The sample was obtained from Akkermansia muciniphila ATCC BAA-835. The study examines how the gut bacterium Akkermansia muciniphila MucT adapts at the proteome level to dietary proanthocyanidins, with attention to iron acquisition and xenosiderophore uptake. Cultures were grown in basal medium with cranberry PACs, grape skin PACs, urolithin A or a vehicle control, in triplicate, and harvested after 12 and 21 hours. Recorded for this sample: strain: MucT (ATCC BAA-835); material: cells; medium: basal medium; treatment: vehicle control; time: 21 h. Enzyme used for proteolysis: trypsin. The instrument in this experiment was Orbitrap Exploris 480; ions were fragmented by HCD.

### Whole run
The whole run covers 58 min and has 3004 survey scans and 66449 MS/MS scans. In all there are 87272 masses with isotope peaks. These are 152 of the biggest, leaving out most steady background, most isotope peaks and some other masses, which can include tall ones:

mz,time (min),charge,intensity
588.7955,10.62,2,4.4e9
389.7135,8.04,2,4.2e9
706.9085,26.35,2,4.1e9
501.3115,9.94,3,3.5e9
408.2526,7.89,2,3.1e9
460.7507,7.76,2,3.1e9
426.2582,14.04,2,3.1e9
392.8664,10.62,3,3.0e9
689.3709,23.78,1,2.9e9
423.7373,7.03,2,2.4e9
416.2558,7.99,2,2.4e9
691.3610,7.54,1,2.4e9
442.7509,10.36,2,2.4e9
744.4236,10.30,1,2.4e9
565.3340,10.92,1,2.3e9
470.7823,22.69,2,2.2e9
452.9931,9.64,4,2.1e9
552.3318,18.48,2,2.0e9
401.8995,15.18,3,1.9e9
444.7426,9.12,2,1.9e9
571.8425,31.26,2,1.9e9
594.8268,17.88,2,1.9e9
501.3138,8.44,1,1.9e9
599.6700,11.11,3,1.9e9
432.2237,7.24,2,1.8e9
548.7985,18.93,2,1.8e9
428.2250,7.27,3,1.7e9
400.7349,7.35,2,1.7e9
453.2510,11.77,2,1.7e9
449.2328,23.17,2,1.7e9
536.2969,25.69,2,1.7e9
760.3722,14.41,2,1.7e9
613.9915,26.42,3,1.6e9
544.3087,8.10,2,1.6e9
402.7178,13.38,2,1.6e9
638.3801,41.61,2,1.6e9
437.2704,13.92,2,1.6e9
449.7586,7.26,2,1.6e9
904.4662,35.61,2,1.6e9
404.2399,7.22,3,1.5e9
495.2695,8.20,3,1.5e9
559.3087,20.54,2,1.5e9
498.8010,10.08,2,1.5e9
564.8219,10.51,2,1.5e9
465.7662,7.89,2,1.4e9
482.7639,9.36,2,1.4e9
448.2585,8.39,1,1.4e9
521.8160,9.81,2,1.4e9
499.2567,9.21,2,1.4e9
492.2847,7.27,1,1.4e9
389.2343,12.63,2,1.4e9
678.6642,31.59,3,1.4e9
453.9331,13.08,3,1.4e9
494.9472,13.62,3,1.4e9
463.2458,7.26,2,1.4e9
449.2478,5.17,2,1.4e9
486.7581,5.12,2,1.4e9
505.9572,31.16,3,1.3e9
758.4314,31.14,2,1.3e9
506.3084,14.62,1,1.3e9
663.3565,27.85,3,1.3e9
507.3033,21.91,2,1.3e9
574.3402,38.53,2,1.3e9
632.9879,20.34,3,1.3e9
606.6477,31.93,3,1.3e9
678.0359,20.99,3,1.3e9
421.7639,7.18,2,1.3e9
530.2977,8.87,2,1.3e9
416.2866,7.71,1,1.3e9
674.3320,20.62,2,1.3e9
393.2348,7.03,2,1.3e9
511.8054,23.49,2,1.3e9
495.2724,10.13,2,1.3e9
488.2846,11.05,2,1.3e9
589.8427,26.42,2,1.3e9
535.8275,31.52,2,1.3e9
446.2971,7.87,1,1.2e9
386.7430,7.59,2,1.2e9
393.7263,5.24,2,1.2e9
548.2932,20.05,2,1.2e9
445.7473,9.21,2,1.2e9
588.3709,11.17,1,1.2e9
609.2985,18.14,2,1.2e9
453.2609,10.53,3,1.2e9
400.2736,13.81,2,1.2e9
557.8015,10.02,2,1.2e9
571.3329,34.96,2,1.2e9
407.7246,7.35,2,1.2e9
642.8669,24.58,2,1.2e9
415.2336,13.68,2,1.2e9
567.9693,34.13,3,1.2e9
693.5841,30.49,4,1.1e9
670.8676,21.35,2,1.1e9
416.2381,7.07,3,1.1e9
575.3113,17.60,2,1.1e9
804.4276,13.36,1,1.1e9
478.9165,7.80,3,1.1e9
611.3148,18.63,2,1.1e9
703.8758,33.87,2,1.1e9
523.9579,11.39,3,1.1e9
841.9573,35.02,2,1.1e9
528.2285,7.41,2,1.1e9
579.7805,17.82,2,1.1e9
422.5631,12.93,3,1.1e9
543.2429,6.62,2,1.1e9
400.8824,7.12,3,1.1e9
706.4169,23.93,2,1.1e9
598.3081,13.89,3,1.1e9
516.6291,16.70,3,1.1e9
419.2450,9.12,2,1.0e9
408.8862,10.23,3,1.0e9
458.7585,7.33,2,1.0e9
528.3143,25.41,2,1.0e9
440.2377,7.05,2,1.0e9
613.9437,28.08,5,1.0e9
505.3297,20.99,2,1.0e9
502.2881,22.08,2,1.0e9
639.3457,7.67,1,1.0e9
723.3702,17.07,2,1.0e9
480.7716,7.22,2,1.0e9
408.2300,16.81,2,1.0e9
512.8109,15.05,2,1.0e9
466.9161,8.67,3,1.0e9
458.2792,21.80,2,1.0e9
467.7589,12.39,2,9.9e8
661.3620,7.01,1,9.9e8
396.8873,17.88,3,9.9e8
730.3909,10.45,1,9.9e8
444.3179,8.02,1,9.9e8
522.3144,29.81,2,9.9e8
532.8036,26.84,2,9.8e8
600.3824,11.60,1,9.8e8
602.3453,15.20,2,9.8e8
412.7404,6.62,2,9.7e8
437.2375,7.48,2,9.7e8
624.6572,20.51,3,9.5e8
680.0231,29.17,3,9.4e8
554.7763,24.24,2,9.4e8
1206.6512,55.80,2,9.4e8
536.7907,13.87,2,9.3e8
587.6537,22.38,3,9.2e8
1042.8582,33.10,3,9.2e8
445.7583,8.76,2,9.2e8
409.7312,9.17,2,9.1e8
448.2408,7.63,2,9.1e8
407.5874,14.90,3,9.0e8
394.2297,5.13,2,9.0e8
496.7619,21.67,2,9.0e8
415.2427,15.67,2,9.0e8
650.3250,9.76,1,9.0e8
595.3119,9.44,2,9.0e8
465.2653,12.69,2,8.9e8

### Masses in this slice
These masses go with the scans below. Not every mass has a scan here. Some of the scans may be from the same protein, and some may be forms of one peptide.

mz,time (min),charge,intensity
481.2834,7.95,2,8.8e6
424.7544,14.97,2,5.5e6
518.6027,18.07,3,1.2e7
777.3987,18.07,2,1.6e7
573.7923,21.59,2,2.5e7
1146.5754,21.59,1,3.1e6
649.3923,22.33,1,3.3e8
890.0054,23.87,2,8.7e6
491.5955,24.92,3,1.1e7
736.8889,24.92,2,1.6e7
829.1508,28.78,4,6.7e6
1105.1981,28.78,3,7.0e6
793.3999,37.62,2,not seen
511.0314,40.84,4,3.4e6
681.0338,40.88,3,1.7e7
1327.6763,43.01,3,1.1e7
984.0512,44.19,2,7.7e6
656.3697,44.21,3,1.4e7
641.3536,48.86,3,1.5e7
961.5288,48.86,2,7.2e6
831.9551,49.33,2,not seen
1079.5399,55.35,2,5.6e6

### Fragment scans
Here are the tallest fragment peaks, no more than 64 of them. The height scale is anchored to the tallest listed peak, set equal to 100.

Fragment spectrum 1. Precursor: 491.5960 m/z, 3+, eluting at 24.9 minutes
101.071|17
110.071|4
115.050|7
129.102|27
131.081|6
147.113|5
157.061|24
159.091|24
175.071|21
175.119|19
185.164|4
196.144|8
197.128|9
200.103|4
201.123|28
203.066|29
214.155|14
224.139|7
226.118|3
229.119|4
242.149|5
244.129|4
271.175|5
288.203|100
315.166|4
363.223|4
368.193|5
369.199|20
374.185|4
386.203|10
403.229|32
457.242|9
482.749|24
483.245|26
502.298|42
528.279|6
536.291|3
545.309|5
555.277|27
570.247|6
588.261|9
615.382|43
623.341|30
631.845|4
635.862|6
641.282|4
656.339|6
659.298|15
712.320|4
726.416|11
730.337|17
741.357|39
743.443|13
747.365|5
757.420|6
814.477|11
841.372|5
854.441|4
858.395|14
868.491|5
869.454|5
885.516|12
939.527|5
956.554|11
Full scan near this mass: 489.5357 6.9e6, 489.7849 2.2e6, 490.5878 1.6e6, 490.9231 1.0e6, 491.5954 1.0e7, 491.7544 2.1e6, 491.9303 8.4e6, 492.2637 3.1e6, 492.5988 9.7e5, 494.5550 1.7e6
Suggested sequence: SDADKAAAQLVDIR
Match confidence: 99%
Protein: Uncharacterized protein (Amuc_0299, B2UMT5)
Identified fragments:
101.071	Imm-Q
175.071	a2
175.119	y1
200.103	internal AQ
201.123	internal DI-CO
203.066	b2
214.155	internal QL-CO
229.119	internal DI
242.149	internal QL
244.129	internal DK
271.175	y2-NH3
288.203	y2
315.166	internal ADK
363.223	y6-H2O^2
386.203	y3-NH3
403.229	y3
502.298	y4
570.247	b6-H2O
588.261	b6
615.382	y5
635.862	y12^2
641.282	b7-H2O
659.298	b7
712.320	b8-H2O
726.416	y6-NH3
730.337	b8
743.443	y6
814.477	y7
841.372	b9-NH3
858.395	b9
868.491	y8-NH3
885.516	y8
939.527	y9-NH3
956.554	y9

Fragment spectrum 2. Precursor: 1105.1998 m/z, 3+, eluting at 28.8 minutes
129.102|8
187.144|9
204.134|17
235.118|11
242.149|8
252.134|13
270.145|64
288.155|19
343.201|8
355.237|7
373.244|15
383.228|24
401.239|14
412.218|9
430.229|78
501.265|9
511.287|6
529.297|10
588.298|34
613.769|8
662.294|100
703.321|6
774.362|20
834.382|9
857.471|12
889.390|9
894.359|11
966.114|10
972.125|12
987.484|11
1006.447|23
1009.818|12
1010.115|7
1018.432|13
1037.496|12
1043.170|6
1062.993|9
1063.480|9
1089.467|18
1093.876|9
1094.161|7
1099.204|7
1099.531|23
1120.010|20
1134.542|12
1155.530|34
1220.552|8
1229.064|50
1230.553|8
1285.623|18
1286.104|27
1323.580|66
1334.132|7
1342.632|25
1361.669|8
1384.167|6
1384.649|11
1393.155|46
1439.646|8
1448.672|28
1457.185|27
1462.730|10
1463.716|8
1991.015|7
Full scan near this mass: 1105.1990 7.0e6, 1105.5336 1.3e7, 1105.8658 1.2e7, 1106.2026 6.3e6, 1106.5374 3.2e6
Suggested sequence: VSTIQTNLFANISQEKTDPHAEDADSAPEGK
Match confidence: 99%
Protein: Release factor glutamine methyltransferase (prmC, B2ULA0)
Identified fragments:
129.102	y1-H2O
204.134	y2
235.118	internal PH
242.149	internal IQ
270.145	b3-H2O
288.155	b3
373.244	a4
383.228	b4-H2O
401.239	b4
412.218	y4-H2O
430.229	y4
501.265	y5
511.287	b5-H2O
529.297	b5
588.298	y6
613.769	y12^2
662.294	y13^2
703.321	y7
774.362	y8
834.382	y16^2
857.471	b8
889.390	y9
987.484	b18-NH3^2
1006.447	y19^2
1018.432	y10
1043.170	y29^3
1062.993	y20^2
1089.467	y11
1099.204	precursor-H2O^3
1099.531	precursor-NH3^3
1120.010	y21^2
1155.530	y22^2
1220.552	y23-NH3^2
1229.064	y23^2
1323.580	y13
1342.632	y25^2
1384.649	y26-NH3^2
1393.155	y26^2
1448.672	y27-NH3^2
1457.185	y27^2
1991.015	b18

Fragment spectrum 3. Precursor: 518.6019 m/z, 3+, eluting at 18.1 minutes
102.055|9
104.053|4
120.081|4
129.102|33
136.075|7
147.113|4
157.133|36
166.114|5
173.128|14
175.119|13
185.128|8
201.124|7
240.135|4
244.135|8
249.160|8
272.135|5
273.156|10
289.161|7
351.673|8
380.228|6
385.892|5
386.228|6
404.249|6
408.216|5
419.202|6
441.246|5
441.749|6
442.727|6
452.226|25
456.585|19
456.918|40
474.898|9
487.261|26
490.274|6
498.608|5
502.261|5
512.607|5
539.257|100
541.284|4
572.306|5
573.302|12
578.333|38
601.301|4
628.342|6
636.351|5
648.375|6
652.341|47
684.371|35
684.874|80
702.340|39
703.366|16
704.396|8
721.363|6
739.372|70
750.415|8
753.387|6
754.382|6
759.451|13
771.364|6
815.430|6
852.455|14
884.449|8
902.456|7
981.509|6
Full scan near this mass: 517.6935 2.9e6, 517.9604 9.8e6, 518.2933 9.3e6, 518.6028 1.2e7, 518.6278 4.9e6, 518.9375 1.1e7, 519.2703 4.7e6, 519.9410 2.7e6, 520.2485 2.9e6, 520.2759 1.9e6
Suggested sequence: TGKNTAELSLSYNR
Match confidence: 99%
Protein: Secreted protein (Amuc_0355, B2UMY8)
Identified fragments:
102.055	Imm-E
136.075	Imm-Y
173.128	internal LS-CO
175.119	y1
201.124	internal LS
272.135	y2-NH3
289.161	y2
351.673	b7^2
408.216	b8^2
442.727	b9-H2O^2
452.226	y3
502.261	b5
539.257	y4
573.302	b6
652.341	y5
702.340	b7
721.363	y6-H2O
739.372	y6
815.430	b8
852.455	y7
884.449	b9-H2O
902.456	b9

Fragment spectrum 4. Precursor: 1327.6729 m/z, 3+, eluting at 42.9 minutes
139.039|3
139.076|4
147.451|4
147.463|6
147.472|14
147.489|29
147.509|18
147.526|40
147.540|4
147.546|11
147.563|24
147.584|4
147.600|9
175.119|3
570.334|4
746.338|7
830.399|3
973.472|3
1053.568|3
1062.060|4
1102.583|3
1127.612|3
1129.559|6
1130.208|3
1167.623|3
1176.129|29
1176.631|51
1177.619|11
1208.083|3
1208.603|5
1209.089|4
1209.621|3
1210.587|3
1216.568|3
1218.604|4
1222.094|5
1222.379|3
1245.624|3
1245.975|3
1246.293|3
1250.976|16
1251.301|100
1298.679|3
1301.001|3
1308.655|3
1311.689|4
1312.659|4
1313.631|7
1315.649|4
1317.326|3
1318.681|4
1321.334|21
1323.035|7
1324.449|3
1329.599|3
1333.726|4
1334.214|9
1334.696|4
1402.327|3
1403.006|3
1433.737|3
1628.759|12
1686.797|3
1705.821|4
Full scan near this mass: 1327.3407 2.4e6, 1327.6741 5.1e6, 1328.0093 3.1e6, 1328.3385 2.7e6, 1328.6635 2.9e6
Suggested sequence: no reliable match

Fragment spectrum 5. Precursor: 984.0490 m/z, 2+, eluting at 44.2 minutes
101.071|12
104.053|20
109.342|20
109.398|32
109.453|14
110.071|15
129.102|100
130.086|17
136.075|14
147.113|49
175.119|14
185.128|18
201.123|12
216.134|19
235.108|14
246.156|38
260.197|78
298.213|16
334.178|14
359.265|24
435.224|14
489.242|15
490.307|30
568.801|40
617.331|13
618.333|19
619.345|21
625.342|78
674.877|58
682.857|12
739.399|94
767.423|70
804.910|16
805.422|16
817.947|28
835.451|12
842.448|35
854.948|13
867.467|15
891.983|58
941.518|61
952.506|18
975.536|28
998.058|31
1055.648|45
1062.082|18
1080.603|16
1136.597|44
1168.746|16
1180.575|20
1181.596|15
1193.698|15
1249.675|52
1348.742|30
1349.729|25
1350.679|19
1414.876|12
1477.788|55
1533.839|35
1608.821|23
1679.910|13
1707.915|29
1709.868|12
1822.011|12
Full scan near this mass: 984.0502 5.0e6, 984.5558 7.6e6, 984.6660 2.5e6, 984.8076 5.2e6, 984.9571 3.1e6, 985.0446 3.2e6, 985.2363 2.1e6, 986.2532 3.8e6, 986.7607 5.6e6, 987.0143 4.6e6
Suggested sequence: ALIPRPETEELVEMVLK
Match confidence: 99%
Protein: Release factor glutamine methyltransferase (prmC, B2ULA0)
Identified fragments:
104.053	Imm-M
129.102	y1-H2O
130.086	y1-NH3
147.113	y1
185.128	b2
260.197	y2
298.213	b3
359.265	y3
490.307	y4
568.801	b10^2
619.345	y5
625.342	b11^2
674.877	b12^2
739.399	b13^2
804.910	b14^2
835.451	y14^2
891.983	y15^2
975.536	precursor-NH3^2
1136.597	b10
1249.675	b11
1348.742	b12
1477.788	b13
1608.821	b14
1679.910	a15
1707.915	b15
Probable co-eluting peptide: SFVTPQDIKDLAHDILR [z=2] - y1 175.119, b2 235.108, b3 334.178, b4 435.224, y10 1193.698, y13 1533.839

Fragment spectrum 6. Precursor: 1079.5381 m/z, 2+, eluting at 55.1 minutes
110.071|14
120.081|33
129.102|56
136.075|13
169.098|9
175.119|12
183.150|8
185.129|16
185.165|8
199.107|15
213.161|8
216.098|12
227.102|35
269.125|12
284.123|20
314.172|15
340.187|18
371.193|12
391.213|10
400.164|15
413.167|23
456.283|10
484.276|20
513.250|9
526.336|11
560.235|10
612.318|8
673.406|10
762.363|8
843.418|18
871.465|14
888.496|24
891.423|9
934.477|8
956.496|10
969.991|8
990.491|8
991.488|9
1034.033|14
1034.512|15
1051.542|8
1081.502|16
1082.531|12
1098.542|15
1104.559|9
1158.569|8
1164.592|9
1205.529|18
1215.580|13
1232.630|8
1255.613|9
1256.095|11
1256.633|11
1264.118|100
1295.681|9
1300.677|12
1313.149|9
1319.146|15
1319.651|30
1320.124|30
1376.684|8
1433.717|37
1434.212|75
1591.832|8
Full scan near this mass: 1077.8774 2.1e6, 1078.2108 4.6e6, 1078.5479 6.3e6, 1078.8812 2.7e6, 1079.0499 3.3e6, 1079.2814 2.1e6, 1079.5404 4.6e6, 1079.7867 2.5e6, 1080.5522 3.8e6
Suggested sequence: unassigned

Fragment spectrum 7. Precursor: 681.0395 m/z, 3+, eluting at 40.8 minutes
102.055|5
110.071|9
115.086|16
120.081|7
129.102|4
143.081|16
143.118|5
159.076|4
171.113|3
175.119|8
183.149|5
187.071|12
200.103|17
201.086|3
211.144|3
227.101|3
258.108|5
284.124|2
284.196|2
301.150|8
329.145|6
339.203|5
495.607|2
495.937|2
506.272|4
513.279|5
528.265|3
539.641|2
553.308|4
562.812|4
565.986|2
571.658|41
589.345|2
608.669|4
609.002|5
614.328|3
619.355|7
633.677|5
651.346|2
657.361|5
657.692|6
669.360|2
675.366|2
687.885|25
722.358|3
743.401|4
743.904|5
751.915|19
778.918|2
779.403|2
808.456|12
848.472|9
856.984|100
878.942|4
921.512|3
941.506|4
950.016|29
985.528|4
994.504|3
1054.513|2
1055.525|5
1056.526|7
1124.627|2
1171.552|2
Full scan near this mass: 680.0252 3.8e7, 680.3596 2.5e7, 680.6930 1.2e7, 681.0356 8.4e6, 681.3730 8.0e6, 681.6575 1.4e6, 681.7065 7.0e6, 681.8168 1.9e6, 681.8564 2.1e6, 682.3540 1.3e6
Suggested sequence: AAGEPLQHLLGVTEFFRR
Match confidence: 99%
Protein: Release factor glutamine methyltransferase (prmC, B2ULA0)
Identified fragments:
102.055	Imm-E
110.071	Imm-H
115.086	a2
120.081	Imm-F
143.081	b2
143.118	internal LG-CO
159.076	internal GE-CO
171.113	internal LG
175.119	y1
183.149	internal PL-CO
187.071	internal GE
200.103	b3
211.144	internal PL
227.101	internal EP
258.108	internal AGE
284.124	internal GEP
284.196	internal LLG
301.150	a4
329.145	b4
339.203	internal PLQ
506.272	y8^2
562.812	y9^2
589.345	internal PLQHL
619.355	y10^2
633.677	y16^3
657.361	y17^3
657.692	y17^3 13C
675.366	precursor-NH3^3
687.885	y11^2
743.401	y12-NH3^2
743.904	y12-NH3^2 13C
751.915	y12^2
808.456	y13^2
848.472	y14-NH3^2
856.984	y14^2
921.512	y15^2
941.506	y16-NH3^2
950.016	y16^2
985.528	y17^2
994.504	y8-NH3
1124.627	y9

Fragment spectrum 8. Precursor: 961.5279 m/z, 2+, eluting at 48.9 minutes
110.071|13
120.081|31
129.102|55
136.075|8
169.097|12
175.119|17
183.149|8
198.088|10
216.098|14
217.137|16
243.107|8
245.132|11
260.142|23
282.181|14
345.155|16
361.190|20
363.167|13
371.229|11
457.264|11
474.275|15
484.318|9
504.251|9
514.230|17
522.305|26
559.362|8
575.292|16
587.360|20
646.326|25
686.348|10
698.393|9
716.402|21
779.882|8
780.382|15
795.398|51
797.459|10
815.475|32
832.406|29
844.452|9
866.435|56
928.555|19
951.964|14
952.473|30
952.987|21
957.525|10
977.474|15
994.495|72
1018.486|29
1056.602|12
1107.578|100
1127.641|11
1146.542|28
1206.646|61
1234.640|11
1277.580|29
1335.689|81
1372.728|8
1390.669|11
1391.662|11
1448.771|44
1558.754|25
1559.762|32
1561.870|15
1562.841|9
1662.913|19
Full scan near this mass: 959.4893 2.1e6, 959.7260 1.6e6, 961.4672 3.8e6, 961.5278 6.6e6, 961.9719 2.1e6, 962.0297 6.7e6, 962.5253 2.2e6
Suggested sequence: MKTLLEVLQAGTDYLAR
Match confidence: 99%
Protein: Release factor glutamine methyltransferase (prmC, B2ULA0)
Identified fragments:
136.075	Imm-Y
175.119	y1
260.142	b2
361.190	b3
457.264	internal TLLE
474.275	b4
522.305	y4
559.362	a5
587.360	b5
698.393	b6-H2O
716.402	b6
795.398	y7
797.459	b7-H2O
815.475	b7
866.435	y8
928.555	b8
977.474	y9-NH3
994.495	y9
1056.602	b9
1107.578	y10
1127.641	b10
1206.646	y11
1335.689	y12
1448.771	y13
1561.870	y14
1662.913	y15
Probable co-eluting peptide: QSFPALMQWWAAQNSR [z=2] - b2 216.098, b3 363.167, y4 504.251, y5 575.292, y6 646.326, y7 832.406, y8 1018.486, y9 1146.542, y10 1277.580, y11 1390.669, y13 1558.754

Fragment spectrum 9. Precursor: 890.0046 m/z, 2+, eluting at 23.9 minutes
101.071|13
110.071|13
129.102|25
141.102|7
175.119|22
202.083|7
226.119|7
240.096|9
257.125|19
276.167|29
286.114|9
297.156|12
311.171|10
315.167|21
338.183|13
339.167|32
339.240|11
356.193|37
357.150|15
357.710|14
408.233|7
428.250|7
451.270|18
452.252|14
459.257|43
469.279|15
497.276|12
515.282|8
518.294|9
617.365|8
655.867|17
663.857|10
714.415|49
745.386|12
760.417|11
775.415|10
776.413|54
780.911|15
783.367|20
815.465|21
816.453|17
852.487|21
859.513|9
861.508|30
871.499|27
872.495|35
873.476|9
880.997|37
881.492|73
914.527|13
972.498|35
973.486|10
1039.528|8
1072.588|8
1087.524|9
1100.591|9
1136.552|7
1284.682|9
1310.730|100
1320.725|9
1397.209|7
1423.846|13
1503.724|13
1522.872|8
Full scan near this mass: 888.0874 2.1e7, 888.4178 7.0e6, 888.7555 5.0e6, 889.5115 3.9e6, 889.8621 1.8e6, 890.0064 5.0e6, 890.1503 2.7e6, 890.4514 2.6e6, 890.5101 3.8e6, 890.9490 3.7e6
Suggested sequence: QQVIPLKPDSLTPQSK
Match confidence: 90%
Protein: Efflux transporter, RND family, MFP subunit (Amuc_0219, B2UMB3)
Identified fragments:
101.071	a1
129.102	y1-H2O
226.119	internal PQ
240.096	b2-NH3
257.125	b2
338.183	b3-H2O
339.167	b3-NH3
339.240	internal PLK
356.193	b3
451.270	b4-H2O
452.252	b4-NH3
459.257	y4
469.279	b4
655.867	y12^2
760.417	y7
880.997	precursor-H2O^2
881.492	precursor-NH3^2
972.498	y9
1100.591	y10
1310.730	y12
1522.872	y14

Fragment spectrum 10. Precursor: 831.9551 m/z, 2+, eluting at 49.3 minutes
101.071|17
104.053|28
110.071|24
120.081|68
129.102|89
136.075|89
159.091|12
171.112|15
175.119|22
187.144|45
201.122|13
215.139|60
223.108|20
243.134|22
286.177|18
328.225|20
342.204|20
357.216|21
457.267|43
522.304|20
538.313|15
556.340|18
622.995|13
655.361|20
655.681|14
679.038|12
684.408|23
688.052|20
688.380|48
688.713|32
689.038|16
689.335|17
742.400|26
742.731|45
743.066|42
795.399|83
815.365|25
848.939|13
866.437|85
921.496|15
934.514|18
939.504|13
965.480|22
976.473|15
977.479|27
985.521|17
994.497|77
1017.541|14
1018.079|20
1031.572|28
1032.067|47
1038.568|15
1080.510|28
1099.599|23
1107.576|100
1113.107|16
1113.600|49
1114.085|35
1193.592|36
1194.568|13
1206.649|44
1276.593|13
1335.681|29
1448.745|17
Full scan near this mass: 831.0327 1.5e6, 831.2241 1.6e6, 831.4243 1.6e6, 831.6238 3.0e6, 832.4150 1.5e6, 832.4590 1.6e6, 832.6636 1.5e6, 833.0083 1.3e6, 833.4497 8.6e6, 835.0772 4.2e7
Against scan 8, this peptide measures about 259.15 Da lighter. The peaks in common include that scan's y1, y4, y7, y8, y9, y10, y11 and y12. Moved by the same mass: that scan's b6 to 457.267 (b4 here), b7 to 556.340 (b5 here).
Suggested sequence: TLLEVLQAGTDYLAR
Match confidence: 99%
Protein: Release factor glutamine methyltransferase (prmC, B2ULA0)
Identified fragments:
101.071	Imm-Q
136.075	Imm-Y
175.119	y1
187.144	a2
215.139	b2
243.134	internal LE
328.225	b3
342.204	internal LEV
457.267	b4
522.304	y4
556.340	b5
795.399	y7
866.437	y8
977.479	y9-NH3
994.497	y9
1107.576	y10
1206.649	y11
1335.681	y12

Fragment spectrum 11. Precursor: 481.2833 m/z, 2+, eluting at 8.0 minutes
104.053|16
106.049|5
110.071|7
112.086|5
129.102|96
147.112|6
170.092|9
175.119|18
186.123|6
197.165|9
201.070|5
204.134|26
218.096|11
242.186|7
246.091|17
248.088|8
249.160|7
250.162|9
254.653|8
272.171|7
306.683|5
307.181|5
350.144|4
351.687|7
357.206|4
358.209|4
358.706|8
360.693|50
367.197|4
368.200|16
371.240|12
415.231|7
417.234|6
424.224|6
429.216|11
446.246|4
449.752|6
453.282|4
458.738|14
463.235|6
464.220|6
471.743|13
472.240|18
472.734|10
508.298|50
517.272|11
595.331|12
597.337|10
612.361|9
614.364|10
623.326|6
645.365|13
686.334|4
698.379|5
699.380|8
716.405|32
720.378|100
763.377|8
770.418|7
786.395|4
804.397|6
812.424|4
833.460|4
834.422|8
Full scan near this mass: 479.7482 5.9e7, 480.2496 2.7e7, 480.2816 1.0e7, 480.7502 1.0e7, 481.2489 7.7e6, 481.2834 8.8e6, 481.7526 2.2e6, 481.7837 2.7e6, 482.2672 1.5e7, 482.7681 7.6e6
Suggested sequence: KIPDHPVR
Match confidence: 99%
Protein: Release factor glutamine methyltransferase (prmC, B2ULA0)
Identified fragments:
110.071	Imm-H
112.086	Imm-R-NH3
175.119	y1
242.186	b2
254.653	y4^2
350.144	internal PDH
351.687	y6-H2O^2
360.693	y6^2
371.240	y3
417.234	y7^2
508.298	y4
623.326	y5
720.378	y6
770.418	b7-NH3
833.460	y7

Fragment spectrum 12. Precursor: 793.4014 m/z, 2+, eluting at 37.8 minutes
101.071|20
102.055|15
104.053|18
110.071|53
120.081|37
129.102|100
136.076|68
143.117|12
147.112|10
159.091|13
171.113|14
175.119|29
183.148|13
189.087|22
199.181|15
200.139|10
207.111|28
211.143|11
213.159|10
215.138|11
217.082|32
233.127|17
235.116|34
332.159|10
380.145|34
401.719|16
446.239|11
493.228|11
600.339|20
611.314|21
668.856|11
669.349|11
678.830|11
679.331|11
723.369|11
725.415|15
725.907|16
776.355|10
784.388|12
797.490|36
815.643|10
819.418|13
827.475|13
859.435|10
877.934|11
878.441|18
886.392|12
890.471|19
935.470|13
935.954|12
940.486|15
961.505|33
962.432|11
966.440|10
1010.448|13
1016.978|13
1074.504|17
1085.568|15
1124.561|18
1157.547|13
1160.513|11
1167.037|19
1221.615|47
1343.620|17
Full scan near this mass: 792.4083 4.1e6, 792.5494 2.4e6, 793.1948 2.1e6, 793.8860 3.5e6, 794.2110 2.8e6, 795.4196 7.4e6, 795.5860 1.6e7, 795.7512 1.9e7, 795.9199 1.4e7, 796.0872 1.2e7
Suggested sequence: KIPDFYAYTPQDK
Match confidence: 30%
Protein: Uncharacterized protein (CXU22_09170, A0A2N8HDC0), if the peptide is right
Identified fragments:
101.071	Imm-Q
120.081	Imm-F
129.102	y1-H2O
136.076	Imm-Y
147.112	y1
493.228	y8^2
784.388	precursor-H2O^2

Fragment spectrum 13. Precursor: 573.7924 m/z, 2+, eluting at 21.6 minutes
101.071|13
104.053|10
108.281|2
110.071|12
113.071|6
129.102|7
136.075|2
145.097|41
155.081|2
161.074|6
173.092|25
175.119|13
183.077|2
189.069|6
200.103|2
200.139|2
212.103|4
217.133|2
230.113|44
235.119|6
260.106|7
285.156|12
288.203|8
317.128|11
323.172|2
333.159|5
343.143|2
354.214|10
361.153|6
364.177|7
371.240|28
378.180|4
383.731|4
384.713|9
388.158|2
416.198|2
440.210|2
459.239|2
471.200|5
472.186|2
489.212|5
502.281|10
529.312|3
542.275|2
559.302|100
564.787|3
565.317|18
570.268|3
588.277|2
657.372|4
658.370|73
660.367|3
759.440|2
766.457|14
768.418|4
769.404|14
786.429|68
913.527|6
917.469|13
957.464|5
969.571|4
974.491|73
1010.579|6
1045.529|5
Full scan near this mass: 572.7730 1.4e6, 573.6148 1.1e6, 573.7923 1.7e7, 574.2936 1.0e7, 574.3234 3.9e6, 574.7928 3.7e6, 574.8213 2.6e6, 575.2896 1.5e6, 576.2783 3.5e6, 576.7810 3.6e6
Suggested sequence: TAGMQVGMPVR
Match confidence: 99%
Protein: Uncharacterized protein (Amuc_0299, B2UMT5)
Identified fragments:
101.071	Imm-Q
104.053	Imm-M
145.097	a2
155.081	b2-H2O
161.074	internal GM-CO
173.092	b2
175.119	y1
189.069	internal GM
212.103	b3-H2O
230.113	b3
260.106	internal MQ
285.156	internal QVG
317.128	internal GMQ
333.159	a4
343.143	b4-H2O
354.214	y3-NH3
361.153	b4
371.240	y3
416.198	internal GMQV
459.239	y8^2
471.200	b5-H2O
472.186	b5-NH3
489.212	b5
502.281	y4
542.275	y5-NH3
559.302	y5
564.787	precursor-H2O^2
570.268	b6-H2O
588.277	b6
658.370	y6
769.404	y7-NH3
786.429	y7
917.469	y8
957.464	y9-NH3
974.491	y9
1045.529	y10

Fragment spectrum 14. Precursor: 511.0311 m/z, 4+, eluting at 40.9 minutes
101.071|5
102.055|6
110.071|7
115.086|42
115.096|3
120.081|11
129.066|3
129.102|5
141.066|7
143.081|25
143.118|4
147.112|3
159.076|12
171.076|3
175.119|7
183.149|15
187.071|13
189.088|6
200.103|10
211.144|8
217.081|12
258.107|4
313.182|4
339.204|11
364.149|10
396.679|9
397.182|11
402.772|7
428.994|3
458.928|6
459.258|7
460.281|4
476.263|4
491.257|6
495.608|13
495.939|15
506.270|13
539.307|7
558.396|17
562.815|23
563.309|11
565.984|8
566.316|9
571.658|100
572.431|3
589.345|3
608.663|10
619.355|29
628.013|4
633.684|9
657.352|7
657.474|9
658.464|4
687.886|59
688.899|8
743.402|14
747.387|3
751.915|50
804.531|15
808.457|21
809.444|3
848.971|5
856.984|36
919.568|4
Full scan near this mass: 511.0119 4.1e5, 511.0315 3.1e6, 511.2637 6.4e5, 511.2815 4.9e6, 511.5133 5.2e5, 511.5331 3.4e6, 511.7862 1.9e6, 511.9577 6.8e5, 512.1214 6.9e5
Same neutral mass as scan 7, at another charge and at about the same time. Shared peaks include that scan's y8^2, y9^2, y10^2, y11^2, y12^2, y13^2, y14^2 and y16^3.
Suggested sequence: AAGEPLQHLLGVTEFFRR
Match confidence: 99%
Protein: Release factor glutamine methyltransferase (prmC, B2ULA0)
Identified fragments:
101.071	Imm-Q
102.055	Imm-E
110.071	Imm-H
115.086	a2
120.081	Imm-F
129.066	internal AG
143.081	b2
159.076	internal GE-CO
175.119	y1
183.149	internal PL-CO
187.071	internal GE
200.103	b3
211.144	internal PL
258.107	internal AGE
313.182	y4^2
339.204	internal PLQ
458.928	y11^3
460.281	y3-H2O
476.263	internal PLQH
506.270	y8^2
539.307	y13^3
562.815	y9^2
571.658	y14^3
589.345	internal PLQHL
619.355	y10^2
633.684	y16^3
687.886	y11^2
743.402	y12-NH3^2
751.915	y12^2
808.457	y13^2
856.984	y14^2

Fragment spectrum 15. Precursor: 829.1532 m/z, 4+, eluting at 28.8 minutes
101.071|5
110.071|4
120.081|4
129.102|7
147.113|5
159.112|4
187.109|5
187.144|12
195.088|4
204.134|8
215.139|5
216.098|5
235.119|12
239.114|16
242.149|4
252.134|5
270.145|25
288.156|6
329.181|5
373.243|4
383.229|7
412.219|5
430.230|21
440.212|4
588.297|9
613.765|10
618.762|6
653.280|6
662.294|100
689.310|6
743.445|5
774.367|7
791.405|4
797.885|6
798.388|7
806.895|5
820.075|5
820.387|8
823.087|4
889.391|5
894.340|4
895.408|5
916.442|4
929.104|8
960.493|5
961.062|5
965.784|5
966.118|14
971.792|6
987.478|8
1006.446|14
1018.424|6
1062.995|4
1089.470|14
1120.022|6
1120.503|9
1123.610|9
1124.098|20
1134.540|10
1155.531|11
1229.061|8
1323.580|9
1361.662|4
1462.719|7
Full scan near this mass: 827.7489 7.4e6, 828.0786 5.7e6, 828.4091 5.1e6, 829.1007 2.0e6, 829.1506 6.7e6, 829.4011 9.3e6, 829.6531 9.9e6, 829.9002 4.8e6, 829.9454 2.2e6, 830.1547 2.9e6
Same neutral mass as scan 2, in a different charge state and at about the same time. Shared peaks include that scan's y12^2, y13, y13^2, y19^2, y20^2, y21^2, y22^2 and y23^2.
Suggested sequence: VSTIQTNLFANISQEKTDPHAEDADSAPEGK
Match confidence: 99%
Protein: Release factor glutamine methyltransferase (prmC, B2ULA0)
Identified fragments:
101.071	Imm-Q
110.071	Imm-H
120.081	Imm-F
129.102	y1-H2O
147.113	y1
159.112	a2
187.109	b2
187.144	internal TI-CO
204.134	y2
215.139	internal TI
216.098	internal TN
235.119	internal PH
242.149	internal IQ
270.145	b3-H2O
288.156	b3
329.181	internal TNL
383.229	b4-H2O
412.219	y4-H2O
430.230	y4
588.297	y6
613.765	y12^2
653.280	y13-H2O^2
662.294	y13^2
774.367	y8
889.391	y9
895.408	y25^3
929.104	y26^3
971.792	y27^3
1006.446	y19^2
1018.424	y10
1062.995	y20^2
1089.470	y11
1120.022	y21^2
1155.531	y22^2
1229.061	y23^2
1323.580	y13

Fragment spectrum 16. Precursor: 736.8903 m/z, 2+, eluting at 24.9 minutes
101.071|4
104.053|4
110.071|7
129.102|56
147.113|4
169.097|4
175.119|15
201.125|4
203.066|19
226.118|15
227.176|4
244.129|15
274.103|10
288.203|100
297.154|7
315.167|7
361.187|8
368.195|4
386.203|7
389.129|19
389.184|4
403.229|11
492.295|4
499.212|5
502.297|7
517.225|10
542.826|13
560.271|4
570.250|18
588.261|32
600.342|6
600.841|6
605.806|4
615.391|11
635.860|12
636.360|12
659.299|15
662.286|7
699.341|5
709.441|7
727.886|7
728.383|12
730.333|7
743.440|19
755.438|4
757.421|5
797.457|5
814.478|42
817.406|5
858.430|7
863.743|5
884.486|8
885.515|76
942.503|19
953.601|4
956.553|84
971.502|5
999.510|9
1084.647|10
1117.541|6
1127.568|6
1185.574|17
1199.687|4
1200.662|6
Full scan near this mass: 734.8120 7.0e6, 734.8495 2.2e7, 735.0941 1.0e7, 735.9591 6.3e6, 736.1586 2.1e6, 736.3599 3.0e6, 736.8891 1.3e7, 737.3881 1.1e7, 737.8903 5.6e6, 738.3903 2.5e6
Same neutral mass as scan 1, in a different charge state and at about the same time. The peaks in common include scan 1's y2, y3, y4, y6, y7, y8, y9 and y12^2.
Suggested sequence: SDADKAAAQLVDIR
Match confidence: 99%
Protein: Uncharacterized protein (Amuc_0299, B2UMT5)
Identified fragments:
101.071	Imm-Q
175.119	y1
203.066	b2
244.129	internal DK
274.103	b3
288.203	y2
315.167	internal ADK
386.203	y3-NH3
389.129	b4
403.229	y3
499.212	b5-H2O
502.297	y4
517.225	b5
542.826	y10^2
560.271	a6
570.250	b6-H2O
588.261	b6
600.342	y11^2
600.841	y11^2 13C
635.860	y12^2
636.360	y12^2 13C
659.299	b7
727.886	precursor-H2O^2
730.333	b8
743.440	y6
797.457	y7-NH3
814.478	y7
885.515	y8
956.553	y9
1084.647	y10
1185.574	b12

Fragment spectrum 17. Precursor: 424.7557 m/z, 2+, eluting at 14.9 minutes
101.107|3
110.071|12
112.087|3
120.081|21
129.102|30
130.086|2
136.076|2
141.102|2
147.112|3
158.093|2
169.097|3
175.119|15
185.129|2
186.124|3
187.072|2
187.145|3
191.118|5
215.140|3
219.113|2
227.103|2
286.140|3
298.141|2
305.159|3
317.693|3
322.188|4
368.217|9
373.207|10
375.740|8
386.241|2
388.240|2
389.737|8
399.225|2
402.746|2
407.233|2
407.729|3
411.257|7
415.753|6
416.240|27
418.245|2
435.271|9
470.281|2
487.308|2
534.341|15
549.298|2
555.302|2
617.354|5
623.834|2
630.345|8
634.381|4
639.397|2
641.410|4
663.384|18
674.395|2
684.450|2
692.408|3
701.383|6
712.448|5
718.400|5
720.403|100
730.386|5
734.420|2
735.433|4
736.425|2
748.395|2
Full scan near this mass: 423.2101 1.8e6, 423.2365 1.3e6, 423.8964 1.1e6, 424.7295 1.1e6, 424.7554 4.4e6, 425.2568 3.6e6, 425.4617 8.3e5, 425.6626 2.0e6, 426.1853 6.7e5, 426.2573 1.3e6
Suggested sequence: KGEVLFR
Match confidence: 99%
Protein: Efflux transporter, RND family, MFP subunit (Amuc_0219, B2UMB3)
Identified fragments:
101.107	a1
112.087	Imm-R-NH3
120.081	Imm-F
158.093	y1-NH3
169.097	b2-NH3
175.119	y1
186.124	b2
187.072	internal GE
286.140	internal GEV
298.141	b3-NH3
305.159	y2-NH3
322.188	y2
399.225	internal GEVL
416.240	precursor-NH3^2
418.245	y3-NH3
435.271	y3
534.341	y4
663.384	y5
720.403	y6

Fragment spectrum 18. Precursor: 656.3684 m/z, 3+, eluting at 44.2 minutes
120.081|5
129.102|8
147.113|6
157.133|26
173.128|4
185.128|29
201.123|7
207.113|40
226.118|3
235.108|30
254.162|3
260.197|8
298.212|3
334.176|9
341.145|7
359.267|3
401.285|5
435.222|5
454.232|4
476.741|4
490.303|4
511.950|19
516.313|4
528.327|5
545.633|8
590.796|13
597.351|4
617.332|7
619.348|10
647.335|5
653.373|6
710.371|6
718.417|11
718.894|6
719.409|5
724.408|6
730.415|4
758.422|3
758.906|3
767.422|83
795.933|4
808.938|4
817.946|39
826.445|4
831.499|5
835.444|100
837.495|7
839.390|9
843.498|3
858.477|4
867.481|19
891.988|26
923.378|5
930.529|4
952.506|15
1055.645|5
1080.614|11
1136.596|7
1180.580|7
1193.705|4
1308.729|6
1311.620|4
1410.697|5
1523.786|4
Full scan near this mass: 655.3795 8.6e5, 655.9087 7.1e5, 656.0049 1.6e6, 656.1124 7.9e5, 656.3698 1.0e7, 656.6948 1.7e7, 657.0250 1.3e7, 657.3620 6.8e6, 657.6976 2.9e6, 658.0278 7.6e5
Same neutral mass as scan 5, at another charge and at about the same time. Shared peaks include scan 5's b10, y1, y2, y3, y4, y5, y14^2 and y15^2.
Suggested sequence: ALIPRPETEELVEMVLK
Match confidence: 99%
Protein: Release factor glutamine methyltransferase (prmC, B2ULA0)
Identified fragments:
129.102	y1-H2O
147.113	y1
157.133	a2
185.128	b2
260.197	y2
298.212	b3
359.267	y3
490.303	y4
619.348	y5
718.417	y6
826.445	y14-H2O^2
831.499	y7
835.444	y14^2
891.988	y15^2
1136.596	b10
Probable co-eluting peptide: SFVTPQDIKDLAHDILR [z=3] - b2 235.108, b3 334.176, y3 401.285, b4 435.222, y4 516.313, y5 653.373, y6 724.408, y7 837.495, y9 1080.614, y10 1193.705, y11 1308.729

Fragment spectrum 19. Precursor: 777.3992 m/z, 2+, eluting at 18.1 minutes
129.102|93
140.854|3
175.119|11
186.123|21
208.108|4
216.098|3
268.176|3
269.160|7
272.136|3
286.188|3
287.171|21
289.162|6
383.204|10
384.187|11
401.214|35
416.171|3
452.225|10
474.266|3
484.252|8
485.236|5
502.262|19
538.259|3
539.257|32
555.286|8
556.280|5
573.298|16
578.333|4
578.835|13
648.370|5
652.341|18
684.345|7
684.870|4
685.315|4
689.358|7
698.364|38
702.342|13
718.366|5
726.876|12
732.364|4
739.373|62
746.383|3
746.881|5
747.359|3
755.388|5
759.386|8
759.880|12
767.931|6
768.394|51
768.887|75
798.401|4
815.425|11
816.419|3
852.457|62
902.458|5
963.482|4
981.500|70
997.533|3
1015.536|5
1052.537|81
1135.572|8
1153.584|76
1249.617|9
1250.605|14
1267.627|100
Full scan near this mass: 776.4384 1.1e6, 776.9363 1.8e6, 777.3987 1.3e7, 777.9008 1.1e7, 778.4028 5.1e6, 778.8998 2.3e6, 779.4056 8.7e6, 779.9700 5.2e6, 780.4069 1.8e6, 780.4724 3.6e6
The same neutral mass as scan 3, at another charge and at about the same time. The peaks in common include scan 3's b9, y1, y2, y3, y4, y5, y6 and y7.
Suggested sequence: TGKNTAELSLSYNR
Match confidence: 99%
Protein: Secreted protein (Amuc_0355, B2UMY8)
Identified fragments:
175.119	y1
186.123	internal GK
216.098	internal NT
269.160	b3-H2O
272.136	y2-NH3
287.171	b3
289.162	y2
383.204	b4-H2O
384.187	b4-NH3
401.214	b4
452.225	y3
474.266	a5
484.252	b5-H2O
485.236	b5-NH3
502.262	b5
539.257	y4
555.286	b6-H2O
573.298	b6
652.341	y5
685.315	b7-NH3
689.358	y12-H2O^2
698.364	y12^2
702.342	b7
718.366	y13-NH3^2
726.876	y13^2
739.373	y6
768.394	precursor-H2O^2
768.887	precursor-NH3^2
798.401	b8-NH3
815.425	b8
852.457	y7
902.458	b9
963.482	y8-H2O
981.500	y8
997.533	b10-H2O
1015.536	b10
1052.537	y9
1135.572	y10-H2O
1153.584	y10
1249.617	y11-H2O
1250.605	y11-NH3
1267.627	y11

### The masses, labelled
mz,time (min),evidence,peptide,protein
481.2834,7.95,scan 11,KIPDHPVR,prmC
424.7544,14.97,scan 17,KGEVLFR,"Efflux transporter, RND family, MFP subunit (B2UMB3)"
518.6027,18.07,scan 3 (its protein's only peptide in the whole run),TGKNTAELSLSYNR,Secreted protein (B2UMY8) (rests on one peptide)
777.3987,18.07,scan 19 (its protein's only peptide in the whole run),TGKNTAELSLSYNR,Secreted protein (B2UMY8) (rests on one peptide)
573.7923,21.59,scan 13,TAGMQVGMPVR,Uncharacterized protein (B2UMT5)
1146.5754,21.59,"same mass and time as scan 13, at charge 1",TAGMQVGMPVR,Uncharacterized protein (B2UMT5)
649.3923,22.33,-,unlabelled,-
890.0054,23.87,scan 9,QQVIPLKPDSLTPQSK,"Efflux transporter, RND family, MFP subunit (B2UMB3)"
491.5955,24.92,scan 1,SDADKAAAQLVDIR,Uncharacterized protein (B2UMT5)
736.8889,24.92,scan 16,SDADKAAAQLVDIR,Uncharacterized protein (B2UMT5)
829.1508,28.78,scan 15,VSTIQTNLFANISQEKTDPHAEDADSAPEGK,prmC
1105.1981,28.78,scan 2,VSTIQTNLFANISQEKTDPHAEDADSAPEGK,prmC
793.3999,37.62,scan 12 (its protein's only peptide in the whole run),KIPDFYAYTPQDK (only a guess),"Uncharacterized protein (A0A2N8HDC0), if the peptide is right (rests on one peptide)"
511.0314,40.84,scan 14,AAGEPLQHLLGVTEFFRR,prmC
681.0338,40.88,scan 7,AAGEPLQHLLGVTEFFRR,prmC
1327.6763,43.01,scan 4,unlabelled,-
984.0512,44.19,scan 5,ALIPRPETEELVEMVLK,prmC
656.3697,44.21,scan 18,ALIPRPETEELVEMVLK,prmC
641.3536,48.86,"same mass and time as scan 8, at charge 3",MKTLLEVLQAGTDYLAR,prmC
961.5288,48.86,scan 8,MKTLLEVLQAGTDYLAR,prmC
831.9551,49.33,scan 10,TLLEVLQAGTDYLAR,prmC
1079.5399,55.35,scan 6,unlabelled,-

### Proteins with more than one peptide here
- Scans 1, 13 and 16: 2 peptides of Uncharacterized protein (Amuc_0299, B2UMT5). These scans cover residues 55-68 and 179-189 of its 236 residues.
- Scans 2, 5, 7, 8, 10, 11, 14, 15 and 18: 6 peptides of Release factor glutamine methyltransferase (prmC, B2ULA0). These scans cover residues 1-17, 66-83, 91-115 and 165-195 of its 301 residues.
- Scans 9 and 17: 2 peptides of Efflux transporter, RND family, MFP subunit (Amuc_0219, B2UMB3). These scans cover residues 113-119 and 366-381 of its 409 residues.